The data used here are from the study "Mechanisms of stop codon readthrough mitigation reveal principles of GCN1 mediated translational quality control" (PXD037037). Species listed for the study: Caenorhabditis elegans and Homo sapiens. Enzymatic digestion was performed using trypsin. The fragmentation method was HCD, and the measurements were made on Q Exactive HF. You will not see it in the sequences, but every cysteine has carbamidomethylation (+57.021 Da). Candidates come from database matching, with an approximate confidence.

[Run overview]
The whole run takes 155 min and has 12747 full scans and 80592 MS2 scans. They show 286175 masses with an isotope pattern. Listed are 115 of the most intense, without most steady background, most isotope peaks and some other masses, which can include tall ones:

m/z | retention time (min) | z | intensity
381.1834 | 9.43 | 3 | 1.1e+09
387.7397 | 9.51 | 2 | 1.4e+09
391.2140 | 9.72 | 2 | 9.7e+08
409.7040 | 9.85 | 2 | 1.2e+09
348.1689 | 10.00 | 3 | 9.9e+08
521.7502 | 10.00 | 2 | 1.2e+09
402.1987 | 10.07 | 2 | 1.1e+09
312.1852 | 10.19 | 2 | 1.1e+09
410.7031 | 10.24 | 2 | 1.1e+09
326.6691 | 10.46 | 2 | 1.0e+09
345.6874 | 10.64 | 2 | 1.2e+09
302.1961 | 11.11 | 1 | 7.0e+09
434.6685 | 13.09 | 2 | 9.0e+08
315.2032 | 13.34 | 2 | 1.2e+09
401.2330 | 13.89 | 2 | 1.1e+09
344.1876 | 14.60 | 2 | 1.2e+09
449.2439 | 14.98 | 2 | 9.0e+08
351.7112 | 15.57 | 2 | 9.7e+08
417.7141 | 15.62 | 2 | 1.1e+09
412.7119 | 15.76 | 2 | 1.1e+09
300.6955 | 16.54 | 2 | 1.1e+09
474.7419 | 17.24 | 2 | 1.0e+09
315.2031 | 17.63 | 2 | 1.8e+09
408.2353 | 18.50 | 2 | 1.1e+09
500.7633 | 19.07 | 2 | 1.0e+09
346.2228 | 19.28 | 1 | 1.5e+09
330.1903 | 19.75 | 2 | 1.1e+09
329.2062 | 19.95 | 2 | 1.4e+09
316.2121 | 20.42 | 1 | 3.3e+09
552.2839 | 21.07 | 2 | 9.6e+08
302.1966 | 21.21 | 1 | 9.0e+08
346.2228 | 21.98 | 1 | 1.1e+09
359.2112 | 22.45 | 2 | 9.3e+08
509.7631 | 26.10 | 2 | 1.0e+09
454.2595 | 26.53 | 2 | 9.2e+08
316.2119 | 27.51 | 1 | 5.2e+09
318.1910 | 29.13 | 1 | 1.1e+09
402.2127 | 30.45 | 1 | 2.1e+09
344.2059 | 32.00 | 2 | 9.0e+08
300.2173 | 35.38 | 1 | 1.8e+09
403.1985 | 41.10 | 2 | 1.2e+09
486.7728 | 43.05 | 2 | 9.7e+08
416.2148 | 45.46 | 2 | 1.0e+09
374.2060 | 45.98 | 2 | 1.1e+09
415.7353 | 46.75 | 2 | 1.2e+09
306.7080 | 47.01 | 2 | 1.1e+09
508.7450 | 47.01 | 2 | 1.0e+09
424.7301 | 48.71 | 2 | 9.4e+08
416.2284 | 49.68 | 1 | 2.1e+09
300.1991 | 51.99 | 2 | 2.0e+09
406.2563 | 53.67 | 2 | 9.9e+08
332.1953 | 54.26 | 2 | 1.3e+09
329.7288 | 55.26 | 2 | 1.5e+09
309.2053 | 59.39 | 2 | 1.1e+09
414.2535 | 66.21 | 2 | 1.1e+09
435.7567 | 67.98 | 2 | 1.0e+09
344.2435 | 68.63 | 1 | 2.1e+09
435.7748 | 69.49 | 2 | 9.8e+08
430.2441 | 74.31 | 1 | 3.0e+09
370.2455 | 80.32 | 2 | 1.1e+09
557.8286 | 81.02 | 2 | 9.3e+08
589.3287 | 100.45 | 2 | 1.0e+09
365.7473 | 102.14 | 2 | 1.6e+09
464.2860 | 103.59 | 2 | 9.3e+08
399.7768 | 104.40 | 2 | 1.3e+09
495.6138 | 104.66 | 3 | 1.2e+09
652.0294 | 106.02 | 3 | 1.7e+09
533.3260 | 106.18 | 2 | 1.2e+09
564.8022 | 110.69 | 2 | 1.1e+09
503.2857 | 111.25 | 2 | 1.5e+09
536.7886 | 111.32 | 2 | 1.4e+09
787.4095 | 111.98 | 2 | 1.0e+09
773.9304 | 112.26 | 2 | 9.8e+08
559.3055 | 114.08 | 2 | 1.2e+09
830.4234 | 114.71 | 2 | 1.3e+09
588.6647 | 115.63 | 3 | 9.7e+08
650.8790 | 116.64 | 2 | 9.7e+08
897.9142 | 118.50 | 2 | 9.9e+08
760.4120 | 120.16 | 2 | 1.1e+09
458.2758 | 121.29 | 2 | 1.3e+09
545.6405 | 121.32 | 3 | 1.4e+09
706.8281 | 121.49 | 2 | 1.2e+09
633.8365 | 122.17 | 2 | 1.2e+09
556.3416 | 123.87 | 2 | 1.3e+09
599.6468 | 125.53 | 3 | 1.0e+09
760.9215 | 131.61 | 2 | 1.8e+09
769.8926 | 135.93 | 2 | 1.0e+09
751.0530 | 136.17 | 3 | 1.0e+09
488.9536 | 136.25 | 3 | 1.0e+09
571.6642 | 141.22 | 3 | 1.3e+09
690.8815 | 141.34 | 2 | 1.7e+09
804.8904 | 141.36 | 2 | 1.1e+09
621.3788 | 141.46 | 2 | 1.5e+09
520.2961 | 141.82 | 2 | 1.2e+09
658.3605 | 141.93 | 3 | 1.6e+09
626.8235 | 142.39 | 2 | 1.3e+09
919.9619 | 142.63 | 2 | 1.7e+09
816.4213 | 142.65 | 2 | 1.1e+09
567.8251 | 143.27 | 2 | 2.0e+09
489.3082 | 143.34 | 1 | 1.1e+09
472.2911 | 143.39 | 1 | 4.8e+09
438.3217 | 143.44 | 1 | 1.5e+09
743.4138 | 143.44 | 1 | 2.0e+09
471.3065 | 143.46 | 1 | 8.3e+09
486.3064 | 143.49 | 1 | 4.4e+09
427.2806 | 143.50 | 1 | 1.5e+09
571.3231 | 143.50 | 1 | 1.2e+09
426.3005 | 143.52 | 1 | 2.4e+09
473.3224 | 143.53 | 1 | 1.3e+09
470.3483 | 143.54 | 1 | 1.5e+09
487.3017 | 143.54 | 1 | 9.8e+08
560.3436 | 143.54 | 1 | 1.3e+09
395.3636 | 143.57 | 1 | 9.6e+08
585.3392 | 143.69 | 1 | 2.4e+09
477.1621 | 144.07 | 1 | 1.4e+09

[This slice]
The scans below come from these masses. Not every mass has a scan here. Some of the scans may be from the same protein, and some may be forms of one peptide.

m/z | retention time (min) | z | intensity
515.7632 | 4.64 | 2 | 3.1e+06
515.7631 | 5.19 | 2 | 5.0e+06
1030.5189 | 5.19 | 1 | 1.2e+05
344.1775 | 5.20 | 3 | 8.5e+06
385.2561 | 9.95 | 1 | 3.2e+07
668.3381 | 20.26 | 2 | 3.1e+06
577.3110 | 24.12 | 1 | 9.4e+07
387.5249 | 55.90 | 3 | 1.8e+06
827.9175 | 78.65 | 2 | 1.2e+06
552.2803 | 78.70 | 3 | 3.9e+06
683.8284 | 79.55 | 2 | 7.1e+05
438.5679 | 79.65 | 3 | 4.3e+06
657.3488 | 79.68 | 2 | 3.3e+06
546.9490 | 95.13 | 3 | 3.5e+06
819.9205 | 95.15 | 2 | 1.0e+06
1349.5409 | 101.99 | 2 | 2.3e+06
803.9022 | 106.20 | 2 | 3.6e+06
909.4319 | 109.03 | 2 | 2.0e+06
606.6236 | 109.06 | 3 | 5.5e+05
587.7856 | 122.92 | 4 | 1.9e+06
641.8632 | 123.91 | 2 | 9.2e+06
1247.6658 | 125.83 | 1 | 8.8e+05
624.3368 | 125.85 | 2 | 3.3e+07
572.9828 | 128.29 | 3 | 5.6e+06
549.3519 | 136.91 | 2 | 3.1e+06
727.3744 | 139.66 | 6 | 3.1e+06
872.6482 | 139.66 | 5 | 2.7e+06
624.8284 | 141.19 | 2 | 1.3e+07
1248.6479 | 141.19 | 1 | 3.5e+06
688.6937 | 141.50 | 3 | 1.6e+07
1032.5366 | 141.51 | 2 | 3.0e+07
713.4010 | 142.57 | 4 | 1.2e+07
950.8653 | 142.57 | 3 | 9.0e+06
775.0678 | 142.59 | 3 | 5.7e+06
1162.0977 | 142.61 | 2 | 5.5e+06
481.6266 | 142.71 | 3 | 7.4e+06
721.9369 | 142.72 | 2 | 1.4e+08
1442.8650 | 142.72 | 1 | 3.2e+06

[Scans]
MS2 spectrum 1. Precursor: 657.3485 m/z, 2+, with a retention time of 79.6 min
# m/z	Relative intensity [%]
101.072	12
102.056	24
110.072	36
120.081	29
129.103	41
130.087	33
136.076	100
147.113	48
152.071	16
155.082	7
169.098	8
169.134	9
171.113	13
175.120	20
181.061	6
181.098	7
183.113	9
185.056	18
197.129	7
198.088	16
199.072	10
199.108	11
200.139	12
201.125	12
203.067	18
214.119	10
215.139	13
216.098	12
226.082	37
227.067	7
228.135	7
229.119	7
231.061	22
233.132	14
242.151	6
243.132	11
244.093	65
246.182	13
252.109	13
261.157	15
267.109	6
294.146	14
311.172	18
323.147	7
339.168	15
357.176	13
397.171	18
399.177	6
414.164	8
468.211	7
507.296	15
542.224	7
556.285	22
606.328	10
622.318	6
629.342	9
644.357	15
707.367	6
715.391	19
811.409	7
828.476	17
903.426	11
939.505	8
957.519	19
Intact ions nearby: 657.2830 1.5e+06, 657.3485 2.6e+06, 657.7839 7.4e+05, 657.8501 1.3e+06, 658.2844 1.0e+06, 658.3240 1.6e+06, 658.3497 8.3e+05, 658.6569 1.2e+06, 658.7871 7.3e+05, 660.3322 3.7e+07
Top candidate: ENIELAHNFVK
Match confidence: 0.99
Annotated peaks:
* 102.056 = a1
* 110.072 = immonium H
* 120.081 = immonium F
* 129.103 = y1-H2O
* 130.087 = y1-NH3
* 147.113 = y1
* 200.139 = int. NI-CO
* 216.098 = a2
* 226.082 = b2-H2O
* 227.067 = b2-NH3
* 228.135 = int. NI
* 244.093 = b2
* 246.182 = y2
* 252.109 = int. HN
* 323.147 = int. AHN
* 339.168 = b3-H2O
* 357.176 = b3
* 399.177 = int. HNF
* 468.211 = b4-H2O
* 507.296 = y4
* 644.357 = y5
* 715.391 = y6
* 828.476 = y7
* 903.426 = b8-H2O
* 939.505 = y8-H2O
* 957.519 = y8

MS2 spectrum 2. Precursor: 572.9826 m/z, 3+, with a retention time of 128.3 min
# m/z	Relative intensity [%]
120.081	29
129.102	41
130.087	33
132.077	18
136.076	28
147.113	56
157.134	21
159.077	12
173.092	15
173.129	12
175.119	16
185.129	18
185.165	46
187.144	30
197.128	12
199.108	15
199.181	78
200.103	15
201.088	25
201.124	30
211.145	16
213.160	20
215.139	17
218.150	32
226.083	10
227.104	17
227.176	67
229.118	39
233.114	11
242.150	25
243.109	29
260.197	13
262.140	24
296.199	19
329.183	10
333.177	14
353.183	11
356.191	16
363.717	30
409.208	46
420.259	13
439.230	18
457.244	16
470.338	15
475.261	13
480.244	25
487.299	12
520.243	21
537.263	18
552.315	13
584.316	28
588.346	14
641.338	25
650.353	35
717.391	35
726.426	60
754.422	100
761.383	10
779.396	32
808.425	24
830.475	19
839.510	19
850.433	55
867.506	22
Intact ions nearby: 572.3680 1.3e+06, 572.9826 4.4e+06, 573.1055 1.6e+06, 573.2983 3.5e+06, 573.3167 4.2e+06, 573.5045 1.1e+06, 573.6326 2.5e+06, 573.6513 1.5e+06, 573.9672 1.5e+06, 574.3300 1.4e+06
Top candidate: AQLRN[Deamidated]GLIAELQFDK
Match confidence: 0.90
Close rivals: AQ[Deamidated]LRNGLIAELQFDK (0.05)
Positional isomers that this scan does not fully resolve.
Annotated peaks (top candidate):
* 120.081 = immonium F
* 129.102 = y1-H2O
* 130.087 = y1-NH3
* 147.113 = y1
* 200.103 = b2
* 262.140 = y2
* 409.208 = y3
* 520.243 = y4-NH3
* 537.263 = y4
* 584.316 = b5
* 641.338 = b6
* 650.353 = y5
* 726.426 = a7
* 754.422 = b7
* 761.383 = y6-H2O
* 779.396 = y6
* 839.510 = a8
* 850.433 = y7
* 867.506 = b8

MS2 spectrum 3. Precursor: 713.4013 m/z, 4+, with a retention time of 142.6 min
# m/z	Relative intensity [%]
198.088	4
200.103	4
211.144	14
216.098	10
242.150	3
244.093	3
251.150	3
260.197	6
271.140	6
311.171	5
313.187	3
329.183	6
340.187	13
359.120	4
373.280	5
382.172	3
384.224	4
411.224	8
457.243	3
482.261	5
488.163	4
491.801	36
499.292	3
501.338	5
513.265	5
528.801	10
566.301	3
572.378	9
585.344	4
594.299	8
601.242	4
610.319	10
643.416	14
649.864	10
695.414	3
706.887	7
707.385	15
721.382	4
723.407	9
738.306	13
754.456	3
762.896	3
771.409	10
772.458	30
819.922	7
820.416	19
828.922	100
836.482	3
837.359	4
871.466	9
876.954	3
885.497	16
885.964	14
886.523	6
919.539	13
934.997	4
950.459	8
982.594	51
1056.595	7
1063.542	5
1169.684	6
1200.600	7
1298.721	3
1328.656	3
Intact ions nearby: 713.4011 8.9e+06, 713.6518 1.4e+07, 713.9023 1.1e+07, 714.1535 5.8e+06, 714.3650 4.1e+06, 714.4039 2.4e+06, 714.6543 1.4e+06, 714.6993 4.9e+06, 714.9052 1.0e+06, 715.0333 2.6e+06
Top candidate: NTIQHILVHIENEDIVPLEAAQLLK
Match confidence: 0.99
Annotated peaks:
* 198.088 = b2-H2O
* 200.103 = int. AQ
* 211.144 = int. PL
* 216.098 = b2
* 242.150 = int. IQ
* 244.093 = int. EN
* 251.150 = int. HI
* 260.197 = y2
* 271.140 = int. AAQ
* 311.171 = b3-H2O
* 313.187 = int. AQL
* 329.183 = b3
* 340.187 = int. PLE
* 359.120 = int. NED
* 373.280 = y3
* 384.224 = int. AAQL
* 411.224 = int. PLEA
* 457.243 = b4
* 482.261 = int. PLEAA
* 488.163 = int. ENED
* 491.801 = y9^2
* 501.338 = y4
* 528.801 = b9^2
* 572.378 = y5
* 585.344 = b10^2
* 594.299 = b5
* 610.319 = int. PLEAAQ
* 643.416 = y6
* 649.864 = b11^2
* 706.887 = b12^2
* 707.385 = b6
* 762.896 = b13-NH3^2
* 771.409 = b13^2
* 772.458 = y7
* 819.922 = b14-H2O^2
* 820.416 = b14-NH3^2
* 828.922 = b14^2
* 876.954 = b15-NH3^2
* 919.539 = b8
* 934.997 = b16^2
* 982.594 = y9
* 1056.595 = b9
* 1169.684 = b10
* 1298.721 = b11

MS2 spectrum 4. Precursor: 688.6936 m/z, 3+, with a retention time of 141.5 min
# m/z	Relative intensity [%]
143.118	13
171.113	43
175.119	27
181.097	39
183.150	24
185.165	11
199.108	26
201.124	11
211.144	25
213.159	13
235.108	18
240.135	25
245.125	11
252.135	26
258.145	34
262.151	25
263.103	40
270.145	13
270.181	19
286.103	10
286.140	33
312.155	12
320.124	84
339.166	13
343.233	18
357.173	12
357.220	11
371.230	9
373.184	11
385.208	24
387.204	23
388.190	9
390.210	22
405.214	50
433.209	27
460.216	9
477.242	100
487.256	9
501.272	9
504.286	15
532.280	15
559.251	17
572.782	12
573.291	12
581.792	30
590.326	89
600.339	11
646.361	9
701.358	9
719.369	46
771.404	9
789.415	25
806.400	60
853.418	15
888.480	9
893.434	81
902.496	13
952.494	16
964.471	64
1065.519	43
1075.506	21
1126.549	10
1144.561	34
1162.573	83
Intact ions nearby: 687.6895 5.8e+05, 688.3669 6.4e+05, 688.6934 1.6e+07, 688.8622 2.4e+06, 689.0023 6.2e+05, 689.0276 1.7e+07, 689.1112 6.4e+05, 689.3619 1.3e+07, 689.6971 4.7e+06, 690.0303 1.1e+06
Top candidate: FDGLVLSGLPTASSELSQSR
Match confidence: 0.99
Annotated peaks:
* 143.118 = int. GL-CO
* 171.113 = int. GL
* 175.119 = y1
* 181.097 = int. PT-H2O
* 183.150 = int. LP-CO
* 185.165 = int. LV-CO
* 199.108 = int. PT
* 201.124 = int. LS
* 211.144 = int. LP
* 213.159 = int. LV
* 235.108 = a2
* 240.135 = int. LSG-H2O
* 245.125 = y2-NH3
* 252.135 = int. PTA-H2O
* 258.145 = int. LSG
* 262.151 = y2
* 263.103 = b2
* 270.145 = int. PTA
* 270.181 = int. GLV
* 286.140 = int. DGL
* 320.124 = b3
* 371.230 = int. LSGL
* 373.184 = y3-NH3
* 385.208 = int. DGLV
* 390.210 = y3
* 405.214 = a4
* 433.209 = b4
* 460.216 = y4-NH3
* 477.242 = y4
* 504.286 = a5
* 532.280 = b5
* 572.782 = y11-H2O^2
* 581.792 = y11^2
* 590.326 = y5
* 701.358 = y6-H2O
* 719.369 = y6
* 771.404 = b8-H2O
* 789.415 = b8
* 806.400 = y7
* 893.434 = y8
* 902.496 = b9
* 964.471 = y9
* 1065.519 = y10
* 1144.561 = y11-H2O
* 1162.573 = y11

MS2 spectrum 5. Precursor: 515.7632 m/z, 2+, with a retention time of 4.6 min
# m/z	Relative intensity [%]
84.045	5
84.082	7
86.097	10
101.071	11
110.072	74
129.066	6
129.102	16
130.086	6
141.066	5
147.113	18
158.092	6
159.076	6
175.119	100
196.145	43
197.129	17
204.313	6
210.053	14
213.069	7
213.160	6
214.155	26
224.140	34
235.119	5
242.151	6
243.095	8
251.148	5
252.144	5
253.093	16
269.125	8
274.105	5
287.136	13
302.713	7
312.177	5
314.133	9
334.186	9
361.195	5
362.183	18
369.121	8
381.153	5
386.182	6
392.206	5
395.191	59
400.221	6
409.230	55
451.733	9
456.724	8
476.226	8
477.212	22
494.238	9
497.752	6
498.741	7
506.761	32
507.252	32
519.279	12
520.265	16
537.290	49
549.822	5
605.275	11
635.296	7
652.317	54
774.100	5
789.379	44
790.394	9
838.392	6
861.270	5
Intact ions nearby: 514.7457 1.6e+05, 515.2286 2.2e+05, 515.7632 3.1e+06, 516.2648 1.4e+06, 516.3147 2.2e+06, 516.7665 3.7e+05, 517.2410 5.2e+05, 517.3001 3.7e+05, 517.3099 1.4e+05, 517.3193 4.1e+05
Top candidate: QLHDQPHR
Match confidence: 0.99
Annotated peaks:
* 84.045 = immonium Q-NH3
* 86.097 = immonium L/I
* 101.071 = a1
* 110.072 = immonium H
* 158.092 = y1-NH3
* 175.119 = y1
* 214.155 = a2
* 224.140 = b2-H2O
* 235.119 = int. PH
* 242.151 = b2
* 251.148 = int. LH
* 253.093 = int. HD
* 312.177 = y2
* 361.195 = b3-H2O
* 362.183 = b3-NH3
* 381.153 = int. HDQ
* 386.182 = y6-H2O^2
* 392.206 = y3-NH3
* 395.191 = y6^2
* 409.230 = y3
* 451.733 = y7^2
* 476.226 = b4-H2O
* 477.212 = b4-NH3
* 494.238 = b4
* 506.761 = prec-H2O^2
* 507.252 = prec-NH3^2
* 519.279 = y4-H2O
* 520.265 = y4-NH3
* 537.290 = y4
* 605.275 = b5-NH3
* 635.296 = y5-NH3
* 652.317 = y5
* 789.379 = y6
* 838.392 = b7-H2O

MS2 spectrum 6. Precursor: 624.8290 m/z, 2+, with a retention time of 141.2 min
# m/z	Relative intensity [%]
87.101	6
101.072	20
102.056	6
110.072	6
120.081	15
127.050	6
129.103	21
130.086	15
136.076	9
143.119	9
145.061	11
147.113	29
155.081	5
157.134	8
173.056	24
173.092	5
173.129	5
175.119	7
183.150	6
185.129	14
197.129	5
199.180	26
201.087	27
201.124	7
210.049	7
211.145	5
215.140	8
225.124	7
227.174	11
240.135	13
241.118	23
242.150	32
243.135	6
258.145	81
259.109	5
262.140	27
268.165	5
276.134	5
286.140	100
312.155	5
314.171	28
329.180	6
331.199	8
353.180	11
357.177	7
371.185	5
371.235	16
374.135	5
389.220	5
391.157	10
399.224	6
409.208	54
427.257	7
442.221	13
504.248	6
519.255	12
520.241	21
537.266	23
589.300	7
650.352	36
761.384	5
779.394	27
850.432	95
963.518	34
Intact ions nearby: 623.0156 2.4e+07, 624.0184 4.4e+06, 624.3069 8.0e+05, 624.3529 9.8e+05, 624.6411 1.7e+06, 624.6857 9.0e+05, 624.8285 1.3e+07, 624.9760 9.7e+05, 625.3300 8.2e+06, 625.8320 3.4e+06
Against scan 2, this peptide measures about 468.28 Da lighter. Shared peaks include scan 2's y1, y2, y3, y4, y5, y6 and y7. Moved by the same mass: scan 2's b6 to 173.056 (b2 here), b7 to 286.140 (b3 here), b8 to 399.224 (b4 here).
Top candidate: N[Deamidated]GLIAELQFDK
Match confidence: 0.98
Annotated peaks:
* 101.072 = immonium Q
* 102.056 = immonium E
* 120.081 = immonium F
* 129.103 = y1-H2O
* 130.086 = y1-NH3
* 145.061 = a2
* 147.113 = y1
* 157.134 = int. IA-CO
* 173.056 = b2
* 173.092 = int. AE-CO
* 185.129 = int. IA
* 199.180 = int. LI-CO
* 201.087 = int. AE
* 215.140 = int. EL-CO
* 225.124 = int. EL-H2O
* 227.174 = int. LI
* 242.150 = int. LQ
* 243.135 = int. EL
* 258.145 = a3
* 262.140 = y2
* 276.134 = int. QF
* 286.140 = b3
* 314.171 = int. IAE
* 389.220 = int. LQF
* 399.224 = b4
* 409.208 = y3
* 427.257 = int. LIAE
* 504.248 = int. LQFD
* 519.255 = y4-H2O
* 520.241 = y4-NH3
* 537.266 = y4
* 650.352 = y5
* 761.384 = y6-H2O
* 779.394 = y6
* 850.432 = y7
* 963.518 = y8

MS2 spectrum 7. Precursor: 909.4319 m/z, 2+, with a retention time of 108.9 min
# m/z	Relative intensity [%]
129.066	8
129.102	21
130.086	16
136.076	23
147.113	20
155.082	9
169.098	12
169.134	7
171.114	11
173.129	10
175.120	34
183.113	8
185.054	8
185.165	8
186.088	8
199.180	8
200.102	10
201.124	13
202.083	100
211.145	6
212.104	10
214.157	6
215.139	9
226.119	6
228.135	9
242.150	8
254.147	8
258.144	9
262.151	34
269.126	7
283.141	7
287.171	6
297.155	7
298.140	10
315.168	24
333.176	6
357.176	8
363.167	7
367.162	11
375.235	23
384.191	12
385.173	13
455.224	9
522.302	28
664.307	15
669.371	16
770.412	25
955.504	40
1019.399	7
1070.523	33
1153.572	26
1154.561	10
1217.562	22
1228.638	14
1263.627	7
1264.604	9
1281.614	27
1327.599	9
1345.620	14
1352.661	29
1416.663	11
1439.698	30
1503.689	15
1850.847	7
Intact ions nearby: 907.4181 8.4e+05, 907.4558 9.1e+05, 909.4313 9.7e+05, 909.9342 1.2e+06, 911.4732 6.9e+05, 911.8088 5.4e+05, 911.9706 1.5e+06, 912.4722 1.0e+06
Top candidate: SNLSAQM[Oxidation]DGQTFFLSR
Match confidence: 0.99
Annotated peaks:
* 173.129 = int. LS-CO
* 175.120 = y1
* 183.113 = int. LS-H2O
* 185.054 = b2-NH3
* 186.088 = int. GQ
* 200.102 = int. AQ
* 201.124 = int. LS
* 202.083 = b2
* 228.135 = int. NL
* 262.151 = y2
* 287.171 = a3
* 297.155 = b3-H2O
* 298.140 = b3-NH3
* 315.168 = b3
* 375.235 = y3
* 384.191 = b4-H2O
* 385.173 = b4-NH3
* 455.224 = b5-H2O
* 522.302 = y4
* 664.307 = y11-H2O^2
* 669.371 = y5
* 770.412 = y6
* 955.504 = y8
* 1070.523 = y9
* 1217.562 = y10
* 1281.614 = y11-CH4SO
* 1327.599 = y11-H2O
* 1345.620 = y11
* 1352.661 = y12-CH4SO
* 1416.663 = y12
* 1439.698 = y13-CH4SO
* 1503.689 = y13

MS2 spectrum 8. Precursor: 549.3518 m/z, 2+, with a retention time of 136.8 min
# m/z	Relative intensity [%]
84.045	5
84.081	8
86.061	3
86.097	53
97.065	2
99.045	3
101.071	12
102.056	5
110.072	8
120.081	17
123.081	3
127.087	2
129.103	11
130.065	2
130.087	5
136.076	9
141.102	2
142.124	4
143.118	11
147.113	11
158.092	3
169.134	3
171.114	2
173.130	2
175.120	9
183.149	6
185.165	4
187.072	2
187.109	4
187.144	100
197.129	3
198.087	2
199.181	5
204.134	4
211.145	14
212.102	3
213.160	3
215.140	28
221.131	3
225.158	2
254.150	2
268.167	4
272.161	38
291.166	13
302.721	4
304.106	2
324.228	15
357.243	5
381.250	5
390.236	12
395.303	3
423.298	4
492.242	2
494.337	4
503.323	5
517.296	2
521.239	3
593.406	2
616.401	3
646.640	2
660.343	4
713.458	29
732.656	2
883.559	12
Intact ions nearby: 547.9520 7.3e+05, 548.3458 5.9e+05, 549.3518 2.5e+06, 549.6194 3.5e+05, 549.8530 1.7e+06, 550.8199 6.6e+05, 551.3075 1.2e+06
Top candidate: TLGLPLIVSGK
Match confidence: 0.99
Annotated peaks:
* 84.081 = immonium K-NH3
* 86.097 = immonium L/I
* 129.103 = y1-H2O
* 130.087 = y1-NH3
* 143.118 = int. LG-CO
* 147.113 = y1
* 171.114 = int. LG
* 183.149 = int. LP-CO
* 185.165 = int. IV-CO
* 187.109 = y2-NH3
* 187.144 = a2
* 197.129 = b2-H2O
* 204.134 = y2
* 211.145 = int. LP
* 213.160 = int. IV
* 215.140 = b2
* 254.150 = b3-H2O
* 268.167 = int. GLP
* 272.161 = b3
* 291.166 = y3
* 324.228 = int. LPL
* 381.250 = int. LGLP
* 390.236 = y4
* 423.298 = int. PLIV
* 503.323 = y5
* 616.401 = y6
* 713.458 = y7
* 883.559 = y9

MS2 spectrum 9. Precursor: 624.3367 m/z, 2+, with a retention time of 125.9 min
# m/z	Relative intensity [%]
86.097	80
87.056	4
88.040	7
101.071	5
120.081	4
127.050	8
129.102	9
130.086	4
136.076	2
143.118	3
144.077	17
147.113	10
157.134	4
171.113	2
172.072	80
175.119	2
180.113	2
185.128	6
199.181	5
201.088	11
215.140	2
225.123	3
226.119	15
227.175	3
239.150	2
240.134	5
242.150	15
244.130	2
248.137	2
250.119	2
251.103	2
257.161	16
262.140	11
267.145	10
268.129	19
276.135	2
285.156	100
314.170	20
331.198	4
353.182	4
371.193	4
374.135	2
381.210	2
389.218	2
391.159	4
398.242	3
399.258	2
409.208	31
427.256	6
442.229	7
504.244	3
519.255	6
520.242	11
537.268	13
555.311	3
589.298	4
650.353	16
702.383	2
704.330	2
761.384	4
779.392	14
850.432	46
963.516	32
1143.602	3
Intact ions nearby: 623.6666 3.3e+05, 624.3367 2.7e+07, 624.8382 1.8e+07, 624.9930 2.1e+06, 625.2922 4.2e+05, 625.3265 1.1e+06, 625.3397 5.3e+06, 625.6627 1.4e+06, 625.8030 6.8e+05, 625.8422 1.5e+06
Compared with scan 6, this peptide measures about 0.98 Da lighter. Recurring here: that scan's y1, y2, y3, y4, y5, y6, y7 and y8. Shifted by that mass: that scan's b2 to 172.072, b3 to 285.156, b4 to 398.242.
Top candidate: NGLIAELQFDK
Match confidence: 0.99
Annotated peaks:
* 86.097 = immonium L/I
* 87.056 = a1
* 88.040 = immonium D
* 101.071 = immonium Q
* 120.081 = immonium F
* 129.102 = y1-H2O
* 130.086 = y1-NH3
* 143.118 = int. GL-CO
* 144.077 = a2
* 147.113 = y1
* 157.134 = int. IA-CO
* 171.113 = int. GL
* 172.072 = b2
* 185.128 = int. IA
* 199.181 = int. LI-CO
* 201.088 = int. AE
* 227.175 = int. LI
* 242.150 = int. LQ
* 244.130 = y2-H2O
* 248.137 = int. QF-CO
* 257.161 = a3
* 262.140 = y2
* 267.145 = b3-H2O
* 268.129 = b3-NH3
* 276.135 = int. QF
* 285.156 = b3
* 314.170 = int. IAE
* 353.182 = int. ELQ-H2O
* 371.193 = int. ELQ
* 381.210 = b4-NH3
* 389.218 = int. LQF
* 391.159 = int. QFD
* 398.242 = b4
* 409.208 = y3
* 427.256 = int. LIAE
* 442.229 = int. AELQ
* 504.244 = int. LQFD
* 519.255 = y4-H2O
* 520.242 = y4-NH3
* 537.268 = y4
* 650.353 = y5
* 761.384 = y6-H2O
* 779.392 = y6
* 850.432 = y7
* 963.516 = y8

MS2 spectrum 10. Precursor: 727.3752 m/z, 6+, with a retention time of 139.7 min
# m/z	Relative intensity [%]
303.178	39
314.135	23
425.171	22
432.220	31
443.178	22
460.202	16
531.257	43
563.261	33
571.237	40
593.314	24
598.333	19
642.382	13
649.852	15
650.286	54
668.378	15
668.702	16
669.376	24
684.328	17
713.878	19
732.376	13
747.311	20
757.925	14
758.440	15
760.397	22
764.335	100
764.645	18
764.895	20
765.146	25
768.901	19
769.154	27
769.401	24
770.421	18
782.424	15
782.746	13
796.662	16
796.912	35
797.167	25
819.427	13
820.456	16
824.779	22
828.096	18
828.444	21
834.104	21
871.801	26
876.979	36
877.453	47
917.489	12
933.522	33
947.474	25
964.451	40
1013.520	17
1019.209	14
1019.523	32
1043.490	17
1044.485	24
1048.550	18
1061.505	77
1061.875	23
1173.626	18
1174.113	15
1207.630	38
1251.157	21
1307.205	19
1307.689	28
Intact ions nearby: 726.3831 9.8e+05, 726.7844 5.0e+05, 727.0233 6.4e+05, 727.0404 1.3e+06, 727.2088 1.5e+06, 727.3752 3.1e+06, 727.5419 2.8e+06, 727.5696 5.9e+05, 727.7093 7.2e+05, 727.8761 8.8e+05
Top candidate: IQAVDDRHIHLQLVNIHMAASHLPESEQIPSLNSMEQR as its M+2 isotope
Match confidence: 0.98
Annotated peaks:
* 303.178 = y2
* 314.135 = int. PES
* 432.220 = y3
* 443.178 = int. PESE
* 531.257 = y9^2
* 563.261 = y4
* 571.237 = int. PESEQ
* 593.314 = b10^2
* 649.852 = b11^2
* 713.878 = b12^2
* 747.311 = y6-NH3
* 764.335 = y6
* 770.421 = b13^2
* 834.104 = b22^3
* 871.801 = b23^3
* 876.979 = b15^2
* 933.522 = b16^2
* 964.451 = y8
* 1043.490 = y9-H2O
* 1044.485 = y9-NH3
* 1048.550 = b9
* 1061.505 = y9
* 1061.875 = b28^3
* 1307.205 = b23^2

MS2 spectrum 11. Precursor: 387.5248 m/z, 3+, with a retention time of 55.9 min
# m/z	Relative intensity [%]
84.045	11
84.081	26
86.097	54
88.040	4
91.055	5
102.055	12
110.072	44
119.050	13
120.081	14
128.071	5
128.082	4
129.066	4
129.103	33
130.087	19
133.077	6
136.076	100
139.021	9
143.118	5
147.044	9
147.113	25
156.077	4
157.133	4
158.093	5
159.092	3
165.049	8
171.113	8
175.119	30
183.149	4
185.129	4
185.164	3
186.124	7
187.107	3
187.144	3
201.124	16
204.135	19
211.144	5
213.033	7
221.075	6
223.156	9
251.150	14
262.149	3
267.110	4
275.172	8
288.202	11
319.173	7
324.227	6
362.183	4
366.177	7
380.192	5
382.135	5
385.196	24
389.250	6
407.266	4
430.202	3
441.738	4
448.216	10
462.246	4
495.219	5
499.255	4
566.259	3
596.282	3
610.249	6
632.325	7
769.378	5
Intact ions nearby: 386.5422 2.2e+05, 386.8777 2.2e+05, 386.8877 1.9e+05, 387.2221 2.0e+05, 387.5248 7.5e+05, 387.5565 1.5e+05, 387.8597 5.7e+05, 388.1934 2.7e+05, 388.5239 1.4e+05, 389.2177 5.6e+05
Top candidate: YDLHEDLAGK
Match confidence: 0.99
Annotated peaks:
* 84.045 = immonium E-H2O
* 84.081 = immonium K-NH3
* 86.097 = immonium L/I
* 88.040 = immonium D
* 102.055 = immonium E
* 110.072 = immonium H
* 129.066 = int. AG
* 129.103 = y1-H2O
* 130.087 = y1-NH3
* 136.076 = immonium Y
* 147.113 = y1
* 157.133 = int. LA-CO
* 185.129 = int. LA
* 186.124 = y2-H2O
* 187.107 = y2-NH3
* 204.135 = y2
* 223.156 = int. LH-CO
* 251.150 = int. LH
* 267.110 = int. HE
* 275.172 = y3
* 362.183 = int. LHE-H2O
* 366.177 = int. DLH
* 380.192 = int. LHE
* 382.135 = int. HED
* 385.196 = y7^2
* 441.738 = y8^2
* 495.219 = int. DLHE
* 499.255 = y9^2
* 632.325 = y6
* 769.378 = y7

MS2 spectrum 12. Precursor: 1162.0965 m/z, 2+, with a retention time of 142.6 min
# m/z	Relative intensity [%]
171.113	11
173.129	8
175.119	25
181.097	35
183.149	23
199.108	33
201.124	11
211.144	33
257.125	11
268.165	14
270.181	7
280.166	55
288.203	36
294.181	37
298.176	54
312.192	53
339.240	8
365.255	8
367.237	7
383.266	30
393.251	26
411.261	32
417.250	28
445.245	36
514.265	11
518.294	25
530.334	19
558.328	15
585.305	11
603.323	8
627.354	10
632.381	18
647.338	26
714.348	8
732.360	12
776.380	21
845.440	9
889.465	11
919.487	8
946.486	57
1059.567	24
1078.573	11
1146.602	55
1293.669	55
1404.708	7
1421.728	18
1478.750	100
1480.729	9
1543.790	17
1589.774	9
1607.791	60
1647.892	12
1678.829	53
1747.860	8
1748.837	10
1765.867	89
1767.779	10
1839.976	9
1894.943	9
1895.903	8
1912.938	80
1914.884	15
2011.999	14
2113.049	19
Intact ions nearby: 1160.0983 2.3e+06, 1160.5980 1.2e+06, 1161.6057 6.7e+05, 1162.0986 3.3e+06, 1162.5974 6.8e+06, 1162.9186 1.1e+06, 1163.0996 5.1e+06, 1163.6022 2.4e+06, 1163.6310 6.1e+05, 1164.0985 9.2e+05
Top candidate: IPTVFSAEGQFSLGLEETELR
Match confidence: 0.99
Annotated peaks:
* 171.113 = int. LG
* 173.129 = int. TV-CO
* 175.119 = y1
* 181.097 = int. PT-H2O
* 183.149 = a2
* 199.108 = int. PT
* 201.124 = int. TV
* 211.144 = b2
* 280.166 = int. PTV-H2O
* 288.203 = y2
* 294.181 = b3-H2O
* 298.176 = int. PTV
* 312.192 = b3
* 383.266 = a4
* 393.251 = b4-H2O
* 411.261 = b4
* 417.250 = y3
* 445.245 = int. PTVF
* 518.294 = y4
* 530.334 = a5
* 558.328 = b5
* 627.354 = b6-H2O
* 647.338 = y5
* 776.380 = y6
* 845.440 = b8
* 889.465 = y7
* 946.486 = y8
* 1059.567 = y9
* 1146.602 = y10
* 1293.669 = y11
* 1404.708 = y12-NH3
* 1421.728 = y12
* 1478.750 = y13
* 1589.774 = y14-H2O
* 1607.791 = y14
* 1678.829 = y15
* 1747.860 = y16-H2O
* 1748.837 = y16-NH3
* 1765.867 = y16
* 1895.903 = y17-NH3
* 1912.938 = y17
* 2011.999 = y18
* 2113.049 = y19

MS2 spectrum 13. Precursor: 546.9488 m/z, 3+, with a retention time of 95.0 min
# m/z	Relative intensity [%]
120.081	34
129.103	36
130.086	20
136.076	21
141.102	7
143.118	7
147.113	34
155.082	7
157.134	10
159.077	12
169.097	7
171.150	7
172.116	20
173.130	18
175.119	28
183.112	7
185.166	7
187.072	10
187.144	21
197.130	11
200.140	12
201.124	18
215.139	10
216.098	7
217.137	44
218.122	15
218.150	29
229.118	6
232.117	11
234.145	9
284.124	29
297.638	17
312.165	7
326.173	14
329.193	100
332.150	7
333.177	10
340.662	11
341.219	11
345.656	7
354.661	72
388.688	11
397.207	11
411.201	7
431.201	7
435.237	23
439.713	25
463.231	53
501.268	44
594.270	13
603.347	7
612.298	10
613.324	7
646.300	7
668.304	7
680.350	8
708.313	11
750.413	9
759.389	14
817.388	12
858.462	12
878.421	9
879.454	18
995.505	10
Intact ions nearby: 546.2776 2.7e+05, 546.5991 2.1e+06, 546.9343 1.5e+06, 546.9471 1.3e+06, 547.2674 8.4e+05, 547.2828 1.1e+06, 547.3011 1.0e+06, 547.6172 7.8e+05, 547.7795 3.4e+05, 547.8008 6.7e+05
Top candidate: LSDTNIHVLMADPGR
Match confidence: 0.99
Annotated peaks:
* 173.130 = a2
* 175.119 = y1
* 183.112 = b2-H2O
* 201.124 = b2
* 312.165 = y3-NH3
* 329.193 = y3
* 646.300 = y6
* 759.389 = y7
* 858.462 = y8
* 995.505 = y9

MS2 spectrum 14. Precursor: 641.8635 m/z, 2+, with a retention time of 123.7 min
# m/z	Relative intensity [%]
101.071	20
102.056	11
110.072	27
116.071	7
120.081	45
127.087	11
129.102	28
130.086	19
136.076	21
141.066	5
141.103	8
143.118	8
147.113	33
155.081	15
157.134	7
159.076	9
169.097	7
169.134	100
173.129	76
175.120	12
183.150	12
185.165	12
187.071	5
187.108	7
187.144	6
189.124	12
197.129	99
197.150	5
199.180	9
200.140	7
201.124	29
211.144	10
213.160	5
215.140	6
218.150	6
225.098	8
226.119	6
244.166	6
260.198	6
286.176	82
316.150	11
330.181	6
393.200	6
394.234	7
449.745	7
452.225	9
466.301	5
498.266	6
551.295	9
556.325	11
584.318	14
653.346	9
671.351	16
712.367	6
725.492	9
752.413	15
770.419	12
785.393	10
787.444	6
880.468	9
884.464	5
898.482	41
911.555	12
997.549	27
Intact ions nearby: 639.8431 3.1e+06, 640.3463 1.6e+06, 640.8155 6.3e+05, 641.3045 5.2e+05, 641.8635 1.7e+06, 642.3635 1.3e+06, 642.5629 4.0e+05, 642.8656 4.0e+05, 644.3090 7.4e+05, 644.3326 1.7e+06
Top candidate: ISFVHSVQVPVA
Match confidence: 0.99
Annotated peaks:
* 101.071 = immonium Q
* 110.072 = immonium H
* 120.081 = immonium F
* 173.129 = a2
* 189.124 = y2
* 201.124 = b2
* 286.176 = y3
* 330.181 = b3-H2O
* 449.745 = b8^2
* 452.225 = int. HSVQ
* 556.325 = a5
* 584.318 = b5
* 653.346 = b6-H2O
* 671.351 = b6
* 752.413 = b7-H2O
* 770.419 = b7
* 880.468 = b8-H2O
* 898.482 = b8
* 997.549 = b9

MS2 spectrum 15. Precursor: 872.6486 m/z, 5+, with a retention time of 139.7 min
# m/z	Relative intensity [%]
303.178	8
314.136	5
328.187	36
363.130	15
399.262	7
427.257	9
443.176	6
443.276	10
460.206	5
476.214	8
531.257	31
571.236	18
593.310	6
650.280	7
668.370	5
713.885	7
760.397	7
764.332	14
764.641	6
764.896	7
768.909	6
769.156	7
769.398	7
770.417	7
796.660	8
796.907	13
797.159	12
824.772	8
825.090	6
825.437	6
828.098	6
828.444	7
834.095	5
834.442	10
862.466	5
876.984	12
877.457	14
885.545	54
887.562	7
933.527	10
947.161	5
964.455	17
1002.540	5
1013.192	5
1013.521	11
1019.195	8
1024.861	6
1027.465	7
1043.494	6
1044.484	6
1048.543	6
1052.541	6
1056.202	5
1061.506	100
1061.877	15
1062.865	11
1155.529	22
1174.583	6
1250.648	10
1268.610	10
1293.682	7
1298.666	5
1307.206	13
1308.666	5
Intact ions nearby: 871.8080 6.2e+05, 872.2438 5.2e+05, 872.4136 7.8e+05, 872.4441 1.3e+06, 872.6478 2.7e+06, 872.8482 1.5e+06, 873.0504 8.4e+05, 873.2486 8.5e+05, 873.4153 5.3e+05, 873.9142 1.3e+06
Top candidate: IQAVDDRHIHLQLVNIHMAASHLPESEQIPSLNSMEQR as its M+2 isotope
Match confidence: 0.90
Annotated peaks:
* 303.178 = y2
* 314.136 = int. PES
* 443.176 = int. PESE
* 531.257 = y9^2
* 571.236 = int. PESEQ
* 593.310 = b10^2
* 650.280 = y5
* 668.370 = b17^3
* 713.885 = b12^2
* 764.332 = y6
* 770.417 = b13^2
* 834.095 = b22^3
* 876.984 = b15^2
* 933.527 = b16^2
* 947.161 = b25^3
* 964.455 = y8
* 1019.195 = b27^3
* 1043.494 = y9-H2O
* 1044.484 = y9-NH3
* 1048.543 = b9
* 1061.506 = y9
* 1061.877 = b28^3
* 1174.583 = y10
* 1250.648 = b22^2
* 1298.666 = b23-NH3^2
* 1307.206 = b23^2

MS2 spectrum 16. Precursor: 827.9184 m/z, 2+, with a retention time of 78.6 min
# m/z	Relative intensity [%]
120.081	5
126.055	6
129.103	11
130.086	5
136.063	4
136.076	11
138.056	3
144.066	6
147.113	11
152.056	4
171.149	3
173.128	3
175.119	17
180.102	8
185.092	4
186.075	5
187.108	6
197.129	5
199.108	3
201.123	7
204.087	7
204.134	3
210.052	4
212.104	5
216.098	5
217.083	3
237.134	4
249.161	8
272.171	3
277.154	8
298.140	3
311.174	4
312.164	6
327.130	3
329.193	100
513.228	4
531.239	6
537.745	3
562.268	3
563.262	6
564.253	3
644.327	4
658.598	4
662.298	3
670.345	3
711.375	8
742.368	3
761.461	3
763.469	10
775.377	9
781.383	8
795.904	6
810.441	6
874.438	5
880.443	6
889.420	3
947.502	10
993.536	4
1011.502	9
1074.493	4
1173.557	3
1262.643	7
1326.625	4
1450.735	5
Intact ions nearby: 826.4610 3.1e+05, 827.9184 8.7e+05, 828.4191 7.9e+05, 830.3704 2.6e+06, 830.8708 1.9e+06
Compared with scan 13, the neutral mass is about 16.00 Da heavier. Recurring here: that scan's b2, y1 and y3. Moved by the same mass: scan 13's y6 to 662.298, y7 to 775.377, y9 to 1011.502.
Top candidate: LSDTNIHVLM[Oxidation]ADPGR
Match confidence: 0.99
Annotated peaks:
* 173.128 = a2
* 175.119 = y1
* 201.123 = b2
* 216.098 = int. TN
* 217.083 = int. DT
* 237.134 = int. HV
* 298.140 = b3-H2O
* 312.164 = y3-NH3
* 329.193 = y3
* 513.228 = b5-H2O
* 531.239 = b5
* 562.268 = b10-NH3^2
* 644.327 = b6
* 662.298 = y6
* 670.345 = y12^2
* 711.375 = y7-CH4SO
* 775.377 = y7
* 781.383 = b7
* 810.441 = y8-CH4SO
* 874.438 = y8
* 880.443 = b8
* 947.502 = y9-CH4SO
* 993.536 = b9
* 1011.502 = y9
* 1262.643 = b12-CH4SO
* 1326.625 = b12

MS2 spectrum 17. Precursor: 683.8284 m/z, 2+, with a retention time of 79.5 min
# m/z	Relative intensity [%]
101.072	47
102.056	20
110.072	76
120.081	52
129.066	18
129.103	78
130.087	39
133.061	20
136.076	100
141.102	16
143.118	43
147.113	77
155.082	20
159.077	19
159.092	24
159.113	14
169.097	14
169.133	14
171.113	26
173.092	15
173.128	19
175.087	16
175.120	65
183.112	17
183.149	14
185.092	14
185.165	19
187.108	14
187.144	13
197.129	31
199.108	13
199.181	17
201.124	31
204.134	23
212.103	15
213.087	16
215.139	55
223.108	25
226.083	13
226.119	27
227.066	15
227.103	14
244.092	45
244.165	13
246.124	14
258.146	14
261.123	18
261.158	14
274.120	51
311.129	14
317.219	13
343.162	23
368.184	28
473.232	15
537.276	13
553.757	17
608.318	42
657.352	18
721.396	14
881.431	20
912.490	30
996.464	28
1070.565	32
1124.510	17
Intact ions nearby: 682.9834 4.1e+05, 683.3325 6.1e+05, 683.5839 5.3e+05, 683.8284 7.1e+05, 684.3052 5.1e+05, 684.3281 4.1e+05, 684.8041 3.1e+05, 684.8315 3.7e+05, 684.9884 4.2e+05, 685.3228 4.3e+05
Top candidate: EIQDCIAQAYR
Match confidence: 0.99
Annotated peaks:
* 101.072 = immonium Q
* 102.056 = a1
* 136.076 = immonium Y
* 175.120 = y1
* 215.139 = a2
* 537.276 = y4
* 553.757 = y9-H2O^2
* 608.318 = y5
* 721.396 = y6
* 881.431 = y7
* 996.464 = y8
* 1124.510 = y9

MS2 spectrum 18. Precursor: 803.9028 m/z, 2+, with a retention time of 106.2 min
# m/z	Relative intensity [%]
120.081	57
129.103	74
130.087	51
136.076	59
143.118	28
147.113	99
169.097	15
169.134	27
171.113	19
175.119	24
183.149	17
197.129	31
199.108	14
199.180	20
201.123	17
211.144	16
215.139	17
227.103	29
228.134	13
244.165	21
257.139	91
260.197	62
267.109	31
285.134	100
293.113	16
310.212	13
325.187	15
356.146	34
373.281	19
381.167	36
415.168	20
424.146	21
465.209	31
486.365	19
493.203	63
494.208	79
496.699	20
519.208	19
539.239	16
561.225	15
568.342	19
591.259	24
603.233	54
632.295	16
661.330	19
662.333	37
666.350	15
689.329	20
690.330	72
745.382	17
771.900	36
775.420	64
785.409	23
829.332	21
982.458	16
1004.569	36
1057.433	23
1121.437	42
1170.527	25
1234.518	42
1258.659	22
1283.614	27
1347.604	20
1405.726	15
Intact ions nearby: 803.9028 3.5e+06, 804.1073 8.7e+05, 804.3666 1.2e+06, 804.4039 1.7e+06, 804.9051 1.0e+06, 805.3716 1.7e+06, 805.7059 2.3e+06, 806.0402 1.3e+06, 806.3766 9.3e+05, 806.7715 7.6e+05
Top candidate: HFNGM[Oxidation]PEYELLIK
Match confidence: 0.99
Annotated peaks:
* 120.081 = immonium F
* 129.103 = y1-H2O
* 130.087 = y1-NH3
* 136.076 = immonium Y
* 147.113 = y1
* 199.108 = int. PE-CO
* 227.103 = int. PE
* 257.139 = a2
* 260.197 = y2
* 285.134 = b2
* 293.113 = int. EY
* 373.281 = y3
* 381.167 = b3-H2O
* 415.168 = b7^2
* 486.365 = y4
* 496.699 = b8^2
* 519.208 = int. PEYE
* 539.239 = b5-CH4SO
* 561.225 = b9^2
* 603.233 = b5
* 632.295 = int. PEYEL
* 745.382 = int. PEYELL
* 771.900 = prec-CH4SO^2
* 829.332 = b7
* 1004.569 = y8
* 1057.433 = b9-CH4SO
* 1121.437 = b9
* 1170.527 = b10-CH4SO
* 1234.518 = b10
* 1283.614 = b11-CH4SO
* 1347.604 = b11

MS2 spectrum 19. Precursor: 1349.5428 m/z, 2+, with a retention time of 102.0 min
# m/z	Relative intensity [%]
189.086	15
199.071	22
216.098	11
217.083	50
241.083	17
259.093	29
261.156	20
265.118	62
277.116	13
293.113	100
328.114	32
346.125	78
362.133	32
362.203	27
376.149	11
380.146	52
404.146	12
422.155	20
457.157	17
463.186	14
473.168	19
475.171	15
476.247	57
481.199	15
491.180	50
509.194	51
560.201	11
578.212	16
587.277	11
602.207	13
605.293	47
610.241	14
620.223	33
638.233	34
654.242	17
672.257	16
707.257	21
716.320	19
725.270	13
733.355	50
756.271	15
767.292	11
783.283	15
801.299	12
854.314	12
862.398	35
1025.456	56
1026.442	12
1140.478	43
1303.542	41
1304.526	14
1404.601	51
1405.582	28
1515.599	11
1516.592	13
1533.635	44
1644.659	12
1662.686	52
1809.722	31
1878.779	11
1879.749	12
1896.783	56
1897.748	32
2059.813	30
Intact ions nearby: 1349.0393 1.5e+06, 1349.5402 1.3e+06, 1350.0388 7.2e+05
Top candidate: YESEEYSFEETYDYEQENTNK as its M+1 isotope
Match confidence: 0.99
Annotated peaks:
* 189.086 = int. ES-CO
* 199.071 = int. ES-H2O
* 216.098 = int. NT
* 217.083 = int. ES
* 241.083 = int. EE-H2O
* 259.093 = int. EE
* 261.156 = y2
* 265.118 = a2
* 277.116 = int. FE
* 293.113 = b2
* 328.114 = int. ESE-H2O
* 346.125 = int. ESE
* 362.133 = b3-H2O
* 362.203 = y3
* 380.146 = b3
* 404.146 = int. EEY-H2O
* 422.155 = int. EEY
* 475.171 = int. ESEE
* 476.247 = y4
* 491.180 = b4-H2O
* 509.194 = b4
* 587.277 = y5-H2O
* 605.293 = y5
* 620.223 = b5-H2O
* 638.233 = b5
* 716.320 = y6-NH3
* 733.355 = y6
* 783.283 = b6-H2O
* 801.299 = b6
* 862.398 = y7
* 1025.456 = y8
* 1140.478 = y9
* 1303.542 = y10
* 1404.601 = y11
* 1515.599 = y12-H2O
* 1516.592 = y12-NH3
* 1533.635 = y12
* 1644.659 = y13-H2O
* 1662.686 = y13
* 1809.722 = y14
* 1878.779 = y15-H2O
* 1879.749 = y15-NH3
* 1896.783 = y15
* 2059.813 = y16

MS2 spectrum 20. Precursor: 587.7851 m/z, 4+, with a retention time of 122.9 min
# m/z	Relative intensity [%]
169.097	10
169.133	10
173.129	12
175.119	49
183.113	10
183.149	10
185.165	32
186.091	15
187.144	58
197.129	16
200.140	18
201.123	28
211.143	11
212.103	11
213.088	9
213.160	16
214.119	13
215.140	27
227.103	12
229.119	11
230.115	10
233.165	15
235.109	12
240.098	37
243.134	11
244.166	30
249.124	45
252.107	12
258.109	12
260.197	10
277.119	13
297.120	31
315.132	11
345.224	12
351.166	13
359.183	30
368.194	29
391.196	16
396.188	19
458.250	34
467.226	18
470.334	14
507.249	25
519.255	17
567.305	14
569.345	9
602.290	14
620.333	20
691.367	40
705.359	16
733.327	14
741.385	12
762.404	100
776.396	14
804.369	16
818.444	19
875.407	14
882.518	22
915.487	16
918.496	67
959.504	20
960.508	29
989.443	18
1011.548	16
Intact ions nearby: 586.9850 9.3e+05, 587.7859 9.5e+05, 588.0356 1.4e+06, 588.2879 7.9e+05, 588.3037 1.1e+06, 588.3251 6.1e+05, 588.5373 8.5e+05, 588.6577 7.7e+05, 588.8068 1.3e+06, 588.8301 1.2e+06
Top candidate: FELDRIDGIVHNAAM[Oxidation]MQSER
Match confidence: 0.50
Close rivals: FELDRIDGIVHNAAMM[Oxidation]QSER (0.40)
Positional isomers that this scan does not fully resolve.
Annotated peaks (top candidate):
* 175.119 = y1
* 249.124 = a2
* 277.119 = b2
* 391.196 = y3
* 519.255 = y4
* 705.359 = b12^2
* 733.327 = y6-CH4SO
* 776.396 = b14^2
* 804.369 = y7-CH4SO
* 875.407 = y8-CH4SO
* 989.443 = y9-CH4SO

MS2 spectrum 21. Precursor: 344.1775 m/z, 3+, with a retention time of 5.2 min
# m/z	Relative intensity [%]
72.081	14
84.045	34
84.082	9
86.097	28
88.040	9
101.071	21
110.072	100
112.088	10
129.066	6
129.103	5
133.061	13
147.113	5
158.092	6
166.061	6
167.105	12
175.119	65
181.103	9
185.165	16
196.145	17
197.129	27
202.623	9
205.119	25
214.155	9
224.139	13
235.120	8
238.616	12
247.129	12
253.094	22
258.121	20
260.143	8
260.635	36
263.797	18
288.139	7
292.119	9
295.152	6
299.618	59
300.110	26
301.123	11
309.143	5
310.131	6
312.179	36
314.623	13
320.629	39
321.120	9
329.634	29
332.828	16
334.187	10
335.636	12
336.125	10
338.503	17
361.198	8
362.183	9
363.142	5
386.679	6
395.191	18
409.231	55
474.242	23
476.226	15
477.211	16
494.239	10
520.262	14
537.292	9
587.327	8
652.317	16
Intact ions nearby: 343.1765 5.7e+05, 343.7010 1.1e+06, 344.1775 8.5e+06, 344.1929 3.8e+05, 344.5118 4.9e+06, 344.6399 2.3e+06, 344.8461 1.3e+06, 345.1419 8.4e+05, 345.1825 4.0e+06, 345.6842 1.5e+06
The same neutral mass as scan 5, at another charge. Shared peaks include that scan's b4, y1, y2, y3, y4, y5 and y6^2.
Top candidate: QLHDQPHR
Match confidence: 0.99
Annotated peaks:
* 84.045 = immonium Q-NH3
* 86.097 = immonium L/I
* 88.040 = immonium D
* 101.071 = a1
* 110.072 = immonium H
* 112.088 = immonium R-NH3
* 158.092 = y1-NH3
* 175.119 = y1
* 181.103 = b3-H2O^2
* 205.119 = y3^2
* 214.155 = a2
* 224.139 = b2-H2O
* 235.120 = int. PH
* 238.616 = b4-H2O^2
* 253.094 = int. HD
* 260.635 = y4-NH3^2
* 263.797 = y6^3
* 295.152 = y2-NH3
* 312.179 = y2
* 338.503 = prec-NH3^3
* 361.198 = b3-H2O
* 362.183 = b3-NH3
* 386.679 = y6-NH3^2
* 395.191 = y6^2
* 409.231 = y3
* 476.226 = b4-H2O
* 477.211 = b4-NH3
* 494.239 = b4
* 520.262 = y4-NH3
* 537.292 = y4
* 652.317 = y5

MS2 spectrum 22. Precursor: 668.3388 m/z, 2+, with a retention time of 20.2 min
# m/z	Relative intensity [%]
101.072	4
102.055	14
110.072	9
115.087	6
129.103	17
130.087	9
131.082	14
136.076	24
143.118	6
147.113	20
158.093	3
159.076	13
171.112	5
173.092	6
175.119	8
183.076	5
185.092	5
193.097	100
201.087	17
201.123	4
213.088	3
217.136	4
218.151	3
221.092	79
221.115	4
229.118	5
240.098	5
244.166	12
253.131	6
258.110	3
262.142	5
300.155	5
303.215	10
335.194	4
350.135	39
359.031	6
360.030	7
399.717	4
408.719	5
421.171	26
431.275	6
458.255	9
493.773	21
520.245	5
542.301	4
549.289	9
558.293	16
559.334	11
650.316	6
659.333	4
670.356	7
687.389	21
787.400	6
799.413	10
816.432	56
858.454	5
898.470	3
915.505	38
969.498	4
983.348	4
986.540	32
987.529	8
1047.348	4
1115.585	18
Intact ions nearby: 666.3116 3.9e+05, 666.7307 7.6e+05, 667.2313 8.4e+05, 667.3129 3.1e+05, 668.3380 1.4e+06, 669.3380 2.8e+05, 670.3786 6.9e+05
Top candidate: GYEAVEQQQRK
Match confidence: 0.99
Annotated peaks:
* 101.072 = immonium Q
* 102.055 = immonium E
* 129.103 = y1-H2O
* 130.087 = y1-NH3
* 136.076 = immonium Y
* 143.118 = int. AV-CO
* 147.113 = y1
* 171.112 = int. AV
* 173.092 = int. EA-CO
* 183.076 = int. EA-H2O
* 193.097 = a2
* 201.087 = int. EA
* 201.123 = int. VE-CO
* 221.092 = b2
* 229.118 = int. VE
* 240.098 = int. EQ-H2O
* 258.110 = int. EQ
* 300.155 = int. EAV
* 303.215 = y2
* 350.135 = b3
* 399.717 = y6-H2O^2
* 408.719 = y6^2
* 421.171 = b4
* 431.275 = y3
* 458.255 = y7^2
* 493.773 = y8^2
* 520.245 = b5
* 542.301 = y4-NH3
* 549.289 = y9-H2O^2
* 558.293 = y9^2
* 559.334 = y4
* 659.333 = prec-H2O^2
* 670.356 = y5-NH3
* 687.389 = y5
* 799.413 = y6-NH3
* 816.432 = y6
* 898.470 = y7-NH3
* 915.505 = y7
* 986.540 = y8
* 1115.585 = y9

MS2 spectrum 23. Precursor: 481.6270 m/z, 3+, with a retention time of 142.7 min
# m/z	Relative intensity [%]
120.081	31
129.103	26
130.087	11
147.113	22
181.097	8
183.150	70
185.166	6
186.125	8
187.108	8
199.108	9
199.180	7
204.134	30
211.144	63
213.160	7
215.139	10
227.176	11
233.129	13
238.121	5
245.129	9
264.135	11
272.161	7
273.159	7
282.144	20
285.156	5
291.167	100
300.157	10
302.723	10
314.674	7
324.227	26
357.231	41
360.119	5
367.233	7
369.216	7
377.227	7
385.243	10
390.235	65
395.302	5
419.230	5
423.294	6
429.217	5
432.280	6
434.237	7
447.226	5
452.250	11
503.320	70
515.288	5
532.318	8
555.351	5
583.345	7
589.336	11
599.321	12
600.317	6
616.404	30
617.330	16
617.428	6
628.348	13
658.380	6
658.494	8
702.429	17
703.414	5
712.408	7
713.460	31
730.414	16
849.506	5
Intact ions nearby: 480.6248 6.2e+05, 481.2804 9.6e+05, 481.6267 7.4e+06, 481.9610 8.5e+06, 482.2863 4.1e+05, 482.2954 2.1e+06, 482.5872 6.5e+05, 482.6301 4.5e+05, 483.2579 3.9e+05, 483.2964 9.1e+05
Against scan 8, the neutral mass is about 345.17 Da heavier. Recurring here: that scan's y1, y2, y3, y4, y5, y6 and y7. Shifted by that mass: scan 8's b3 to 617.330 (b6 here).
Top candidate: FPTTLGLPLIVSGK
Match confidence: 0.99
Annotated peaks:
* 120.081 = immonium F
* 129.103 = y1-H2O
* 130.087 = y1-NH3
* 147.113 = y1
* 181.097 = int. PT-H2O
* 183.150 = int. LP-CO
* 185.166 = int. IV-CO
* 186.125 = y2-H2O
* 187.108 = y2-NH3
* 199.108 = int. PT
* 199.180 = int. LI-CO
* 204.134 = y2
* 211.144 = int. LP
* 213.160 = int. IV
* 215.139 = int. TL
* 227.176 = int. LI
* 245.129 = b2
* 272.161 = int. TLG
* 273.159 = y3-H2O
* 282.144 = int. PTT-H2O
* 291.167 = y3
* 300.157 = int. PTT
* 324.227 = int. LPL
* 357.231 = y7^2
* 385.243 = int. TLGL
* 390.235 = y4
* 419.230 = a4
* 423.294 = int. PLIV
* 429.217 = b4-H2O
* 447.226 = b4
* 503.320 = y5
* 583.345 = int. PTTLGL
* 589.336 = a6
* 599.321 = b6-H2O
* 616.404 = y6
* 617.330 = b6
* 712.408 = b7-H2O
* 713.460 = y7
* 730.414 = b7

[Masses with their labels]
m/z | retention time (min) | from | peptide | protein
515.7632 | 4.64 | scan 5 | QLHDQPHR | vit-1
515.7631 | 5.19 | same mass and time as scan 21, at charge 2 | QLHDQPHR | vit-1
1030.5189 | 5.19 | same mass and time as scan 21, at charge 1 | QLHDQPHR | vit-1
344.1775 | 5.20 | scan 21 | QLHDQPHR | vit-1
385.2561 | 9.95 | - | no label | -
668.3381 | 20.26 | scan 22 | GYEAVEQQQRK | vit-1
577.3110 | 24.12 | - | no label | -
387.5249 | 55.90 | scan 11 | YDLHEDLAGK | dhs-24
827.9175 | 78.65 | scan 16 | LSDTNIHVLM[Oxidation]ADPGR | dhs-24
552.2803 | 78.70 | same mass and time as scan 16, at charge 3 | LSDTNIHVLM[Oxidation]ADPGR | dhs-24
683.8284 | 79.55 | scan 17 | EIQDCIAQAYR | cra-1
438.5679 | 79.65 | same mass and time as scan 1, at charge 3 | ENIELAHNFVK | cra-1
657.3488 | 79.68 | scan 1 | ENIELAHNFVK | cra-1
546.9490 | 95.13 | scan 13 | LSDTNIHVLMADPGR | dhs-24
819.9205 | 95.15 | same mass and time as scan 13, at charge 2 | LSDTNIHVLMADPGR | dhs-24
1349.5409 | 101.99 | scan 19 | YESEEYSFEETYDYEQENTNK as its M+1 isotope | vit-1
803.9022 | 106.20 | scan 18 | HFNGM[Oxidation]PEYELLIK | vit-1
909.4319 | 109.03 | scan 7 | SNLSAQM[Oxidation]DGQTFFLSR | dhs-24
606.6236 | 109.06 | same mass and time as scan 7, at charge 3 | SNLSAQM[Oxidation]DGQTFFLSR | dhs-24
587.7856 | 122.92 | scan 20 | FELDRIDGIVHNAAM[Oxidation]MQSER (site uncertain) | dhs-24
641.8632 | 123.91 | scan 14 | ISFVHSVQVPVA | vit-1
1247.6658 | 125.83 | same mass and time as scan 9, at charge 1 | NGLIAELQFDK | vit-1
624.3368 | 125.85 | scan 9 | NGLIAELQFDK | vit-1
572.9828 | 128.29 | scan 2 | AQLRN[Deamidated]GLIAELQFDK (site uncertain) | vit-1
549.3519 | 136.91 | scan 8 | TLGLPLIVSGK | vit-1
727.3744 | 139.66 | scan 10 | IQAVDDRHIHLQLVNIHMAASHLPESEQIPSLNSMEQR as its M+2 isotope | vit-1
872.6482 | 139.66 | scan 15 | IQAVDDRHIHLQLVNIHMAASHLPESEQIPSLNSMEQR as its M+2 isotope | vit-1
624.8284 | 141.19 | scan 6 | N[Deamidated]GLIAELQFDK | vit-1
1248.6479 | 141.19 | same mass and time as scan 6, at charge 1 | N[Deamidated]GLIAELQFDK | vit-1
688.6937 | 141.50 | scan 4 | FDGLVLSGLPTASSELSQSR | vit-1
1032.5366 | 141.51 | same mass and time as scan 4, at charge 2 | FDGLVLSGLPTASSELSQSR | vit-1
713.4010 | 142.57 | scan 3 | NTIQHILVHIENEDIVPLEAAQLLK | vit-1
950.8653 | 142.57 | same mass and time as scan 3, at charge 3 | NTIQHILVHIENEDIVPLEAAQLLK | vit-1
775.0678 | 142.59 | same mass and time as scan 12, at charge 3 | IPTVFSAEGQFSLGLEETELR | vit-1
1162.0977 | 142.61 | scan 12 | IPTVFSAEGQFSLGLEETELR | vit-1
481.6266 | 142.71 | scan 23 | FPTTLGLPLIVSGK | vit-1
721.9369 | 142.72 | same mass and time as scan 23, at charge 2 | FPTTLGLPLIVSGK | vit-1
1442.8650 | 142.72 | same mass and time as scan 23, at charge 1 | FPTTLGLPLIVSGK | vit-1

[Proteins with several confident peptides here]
- Scans 1 and 17: 2 peptides of N-terminal acetyltransferase B complex subunit NAA25 homolog (cra-1, Q21986). These scans cover residues 285-295 and 563-573 of its 958 residues.
- Scans 2, 3, 4, 5, 6, 8, 9, 10, 12, 14, 15, 18, 19, 21, 22 and 23: 13 peptides of Vitellogenin-1 (vit-1, P55155). These scans cover residues 34-53, 60-97, 113-127, 402-426, 836-870, 1146-1153, 1193-1205, 1499-1519, 1559-1569 and 1601-1612 of its 1616 residues.
- Scans 7, 11, 13, 16 and 20: 4 peptides of Retinol dehydrogenase 13 (dhs-24, Q9U1Y6). These scans cover residues 40-49, 126-145, 235-249 and 252-267 of its 384 residues.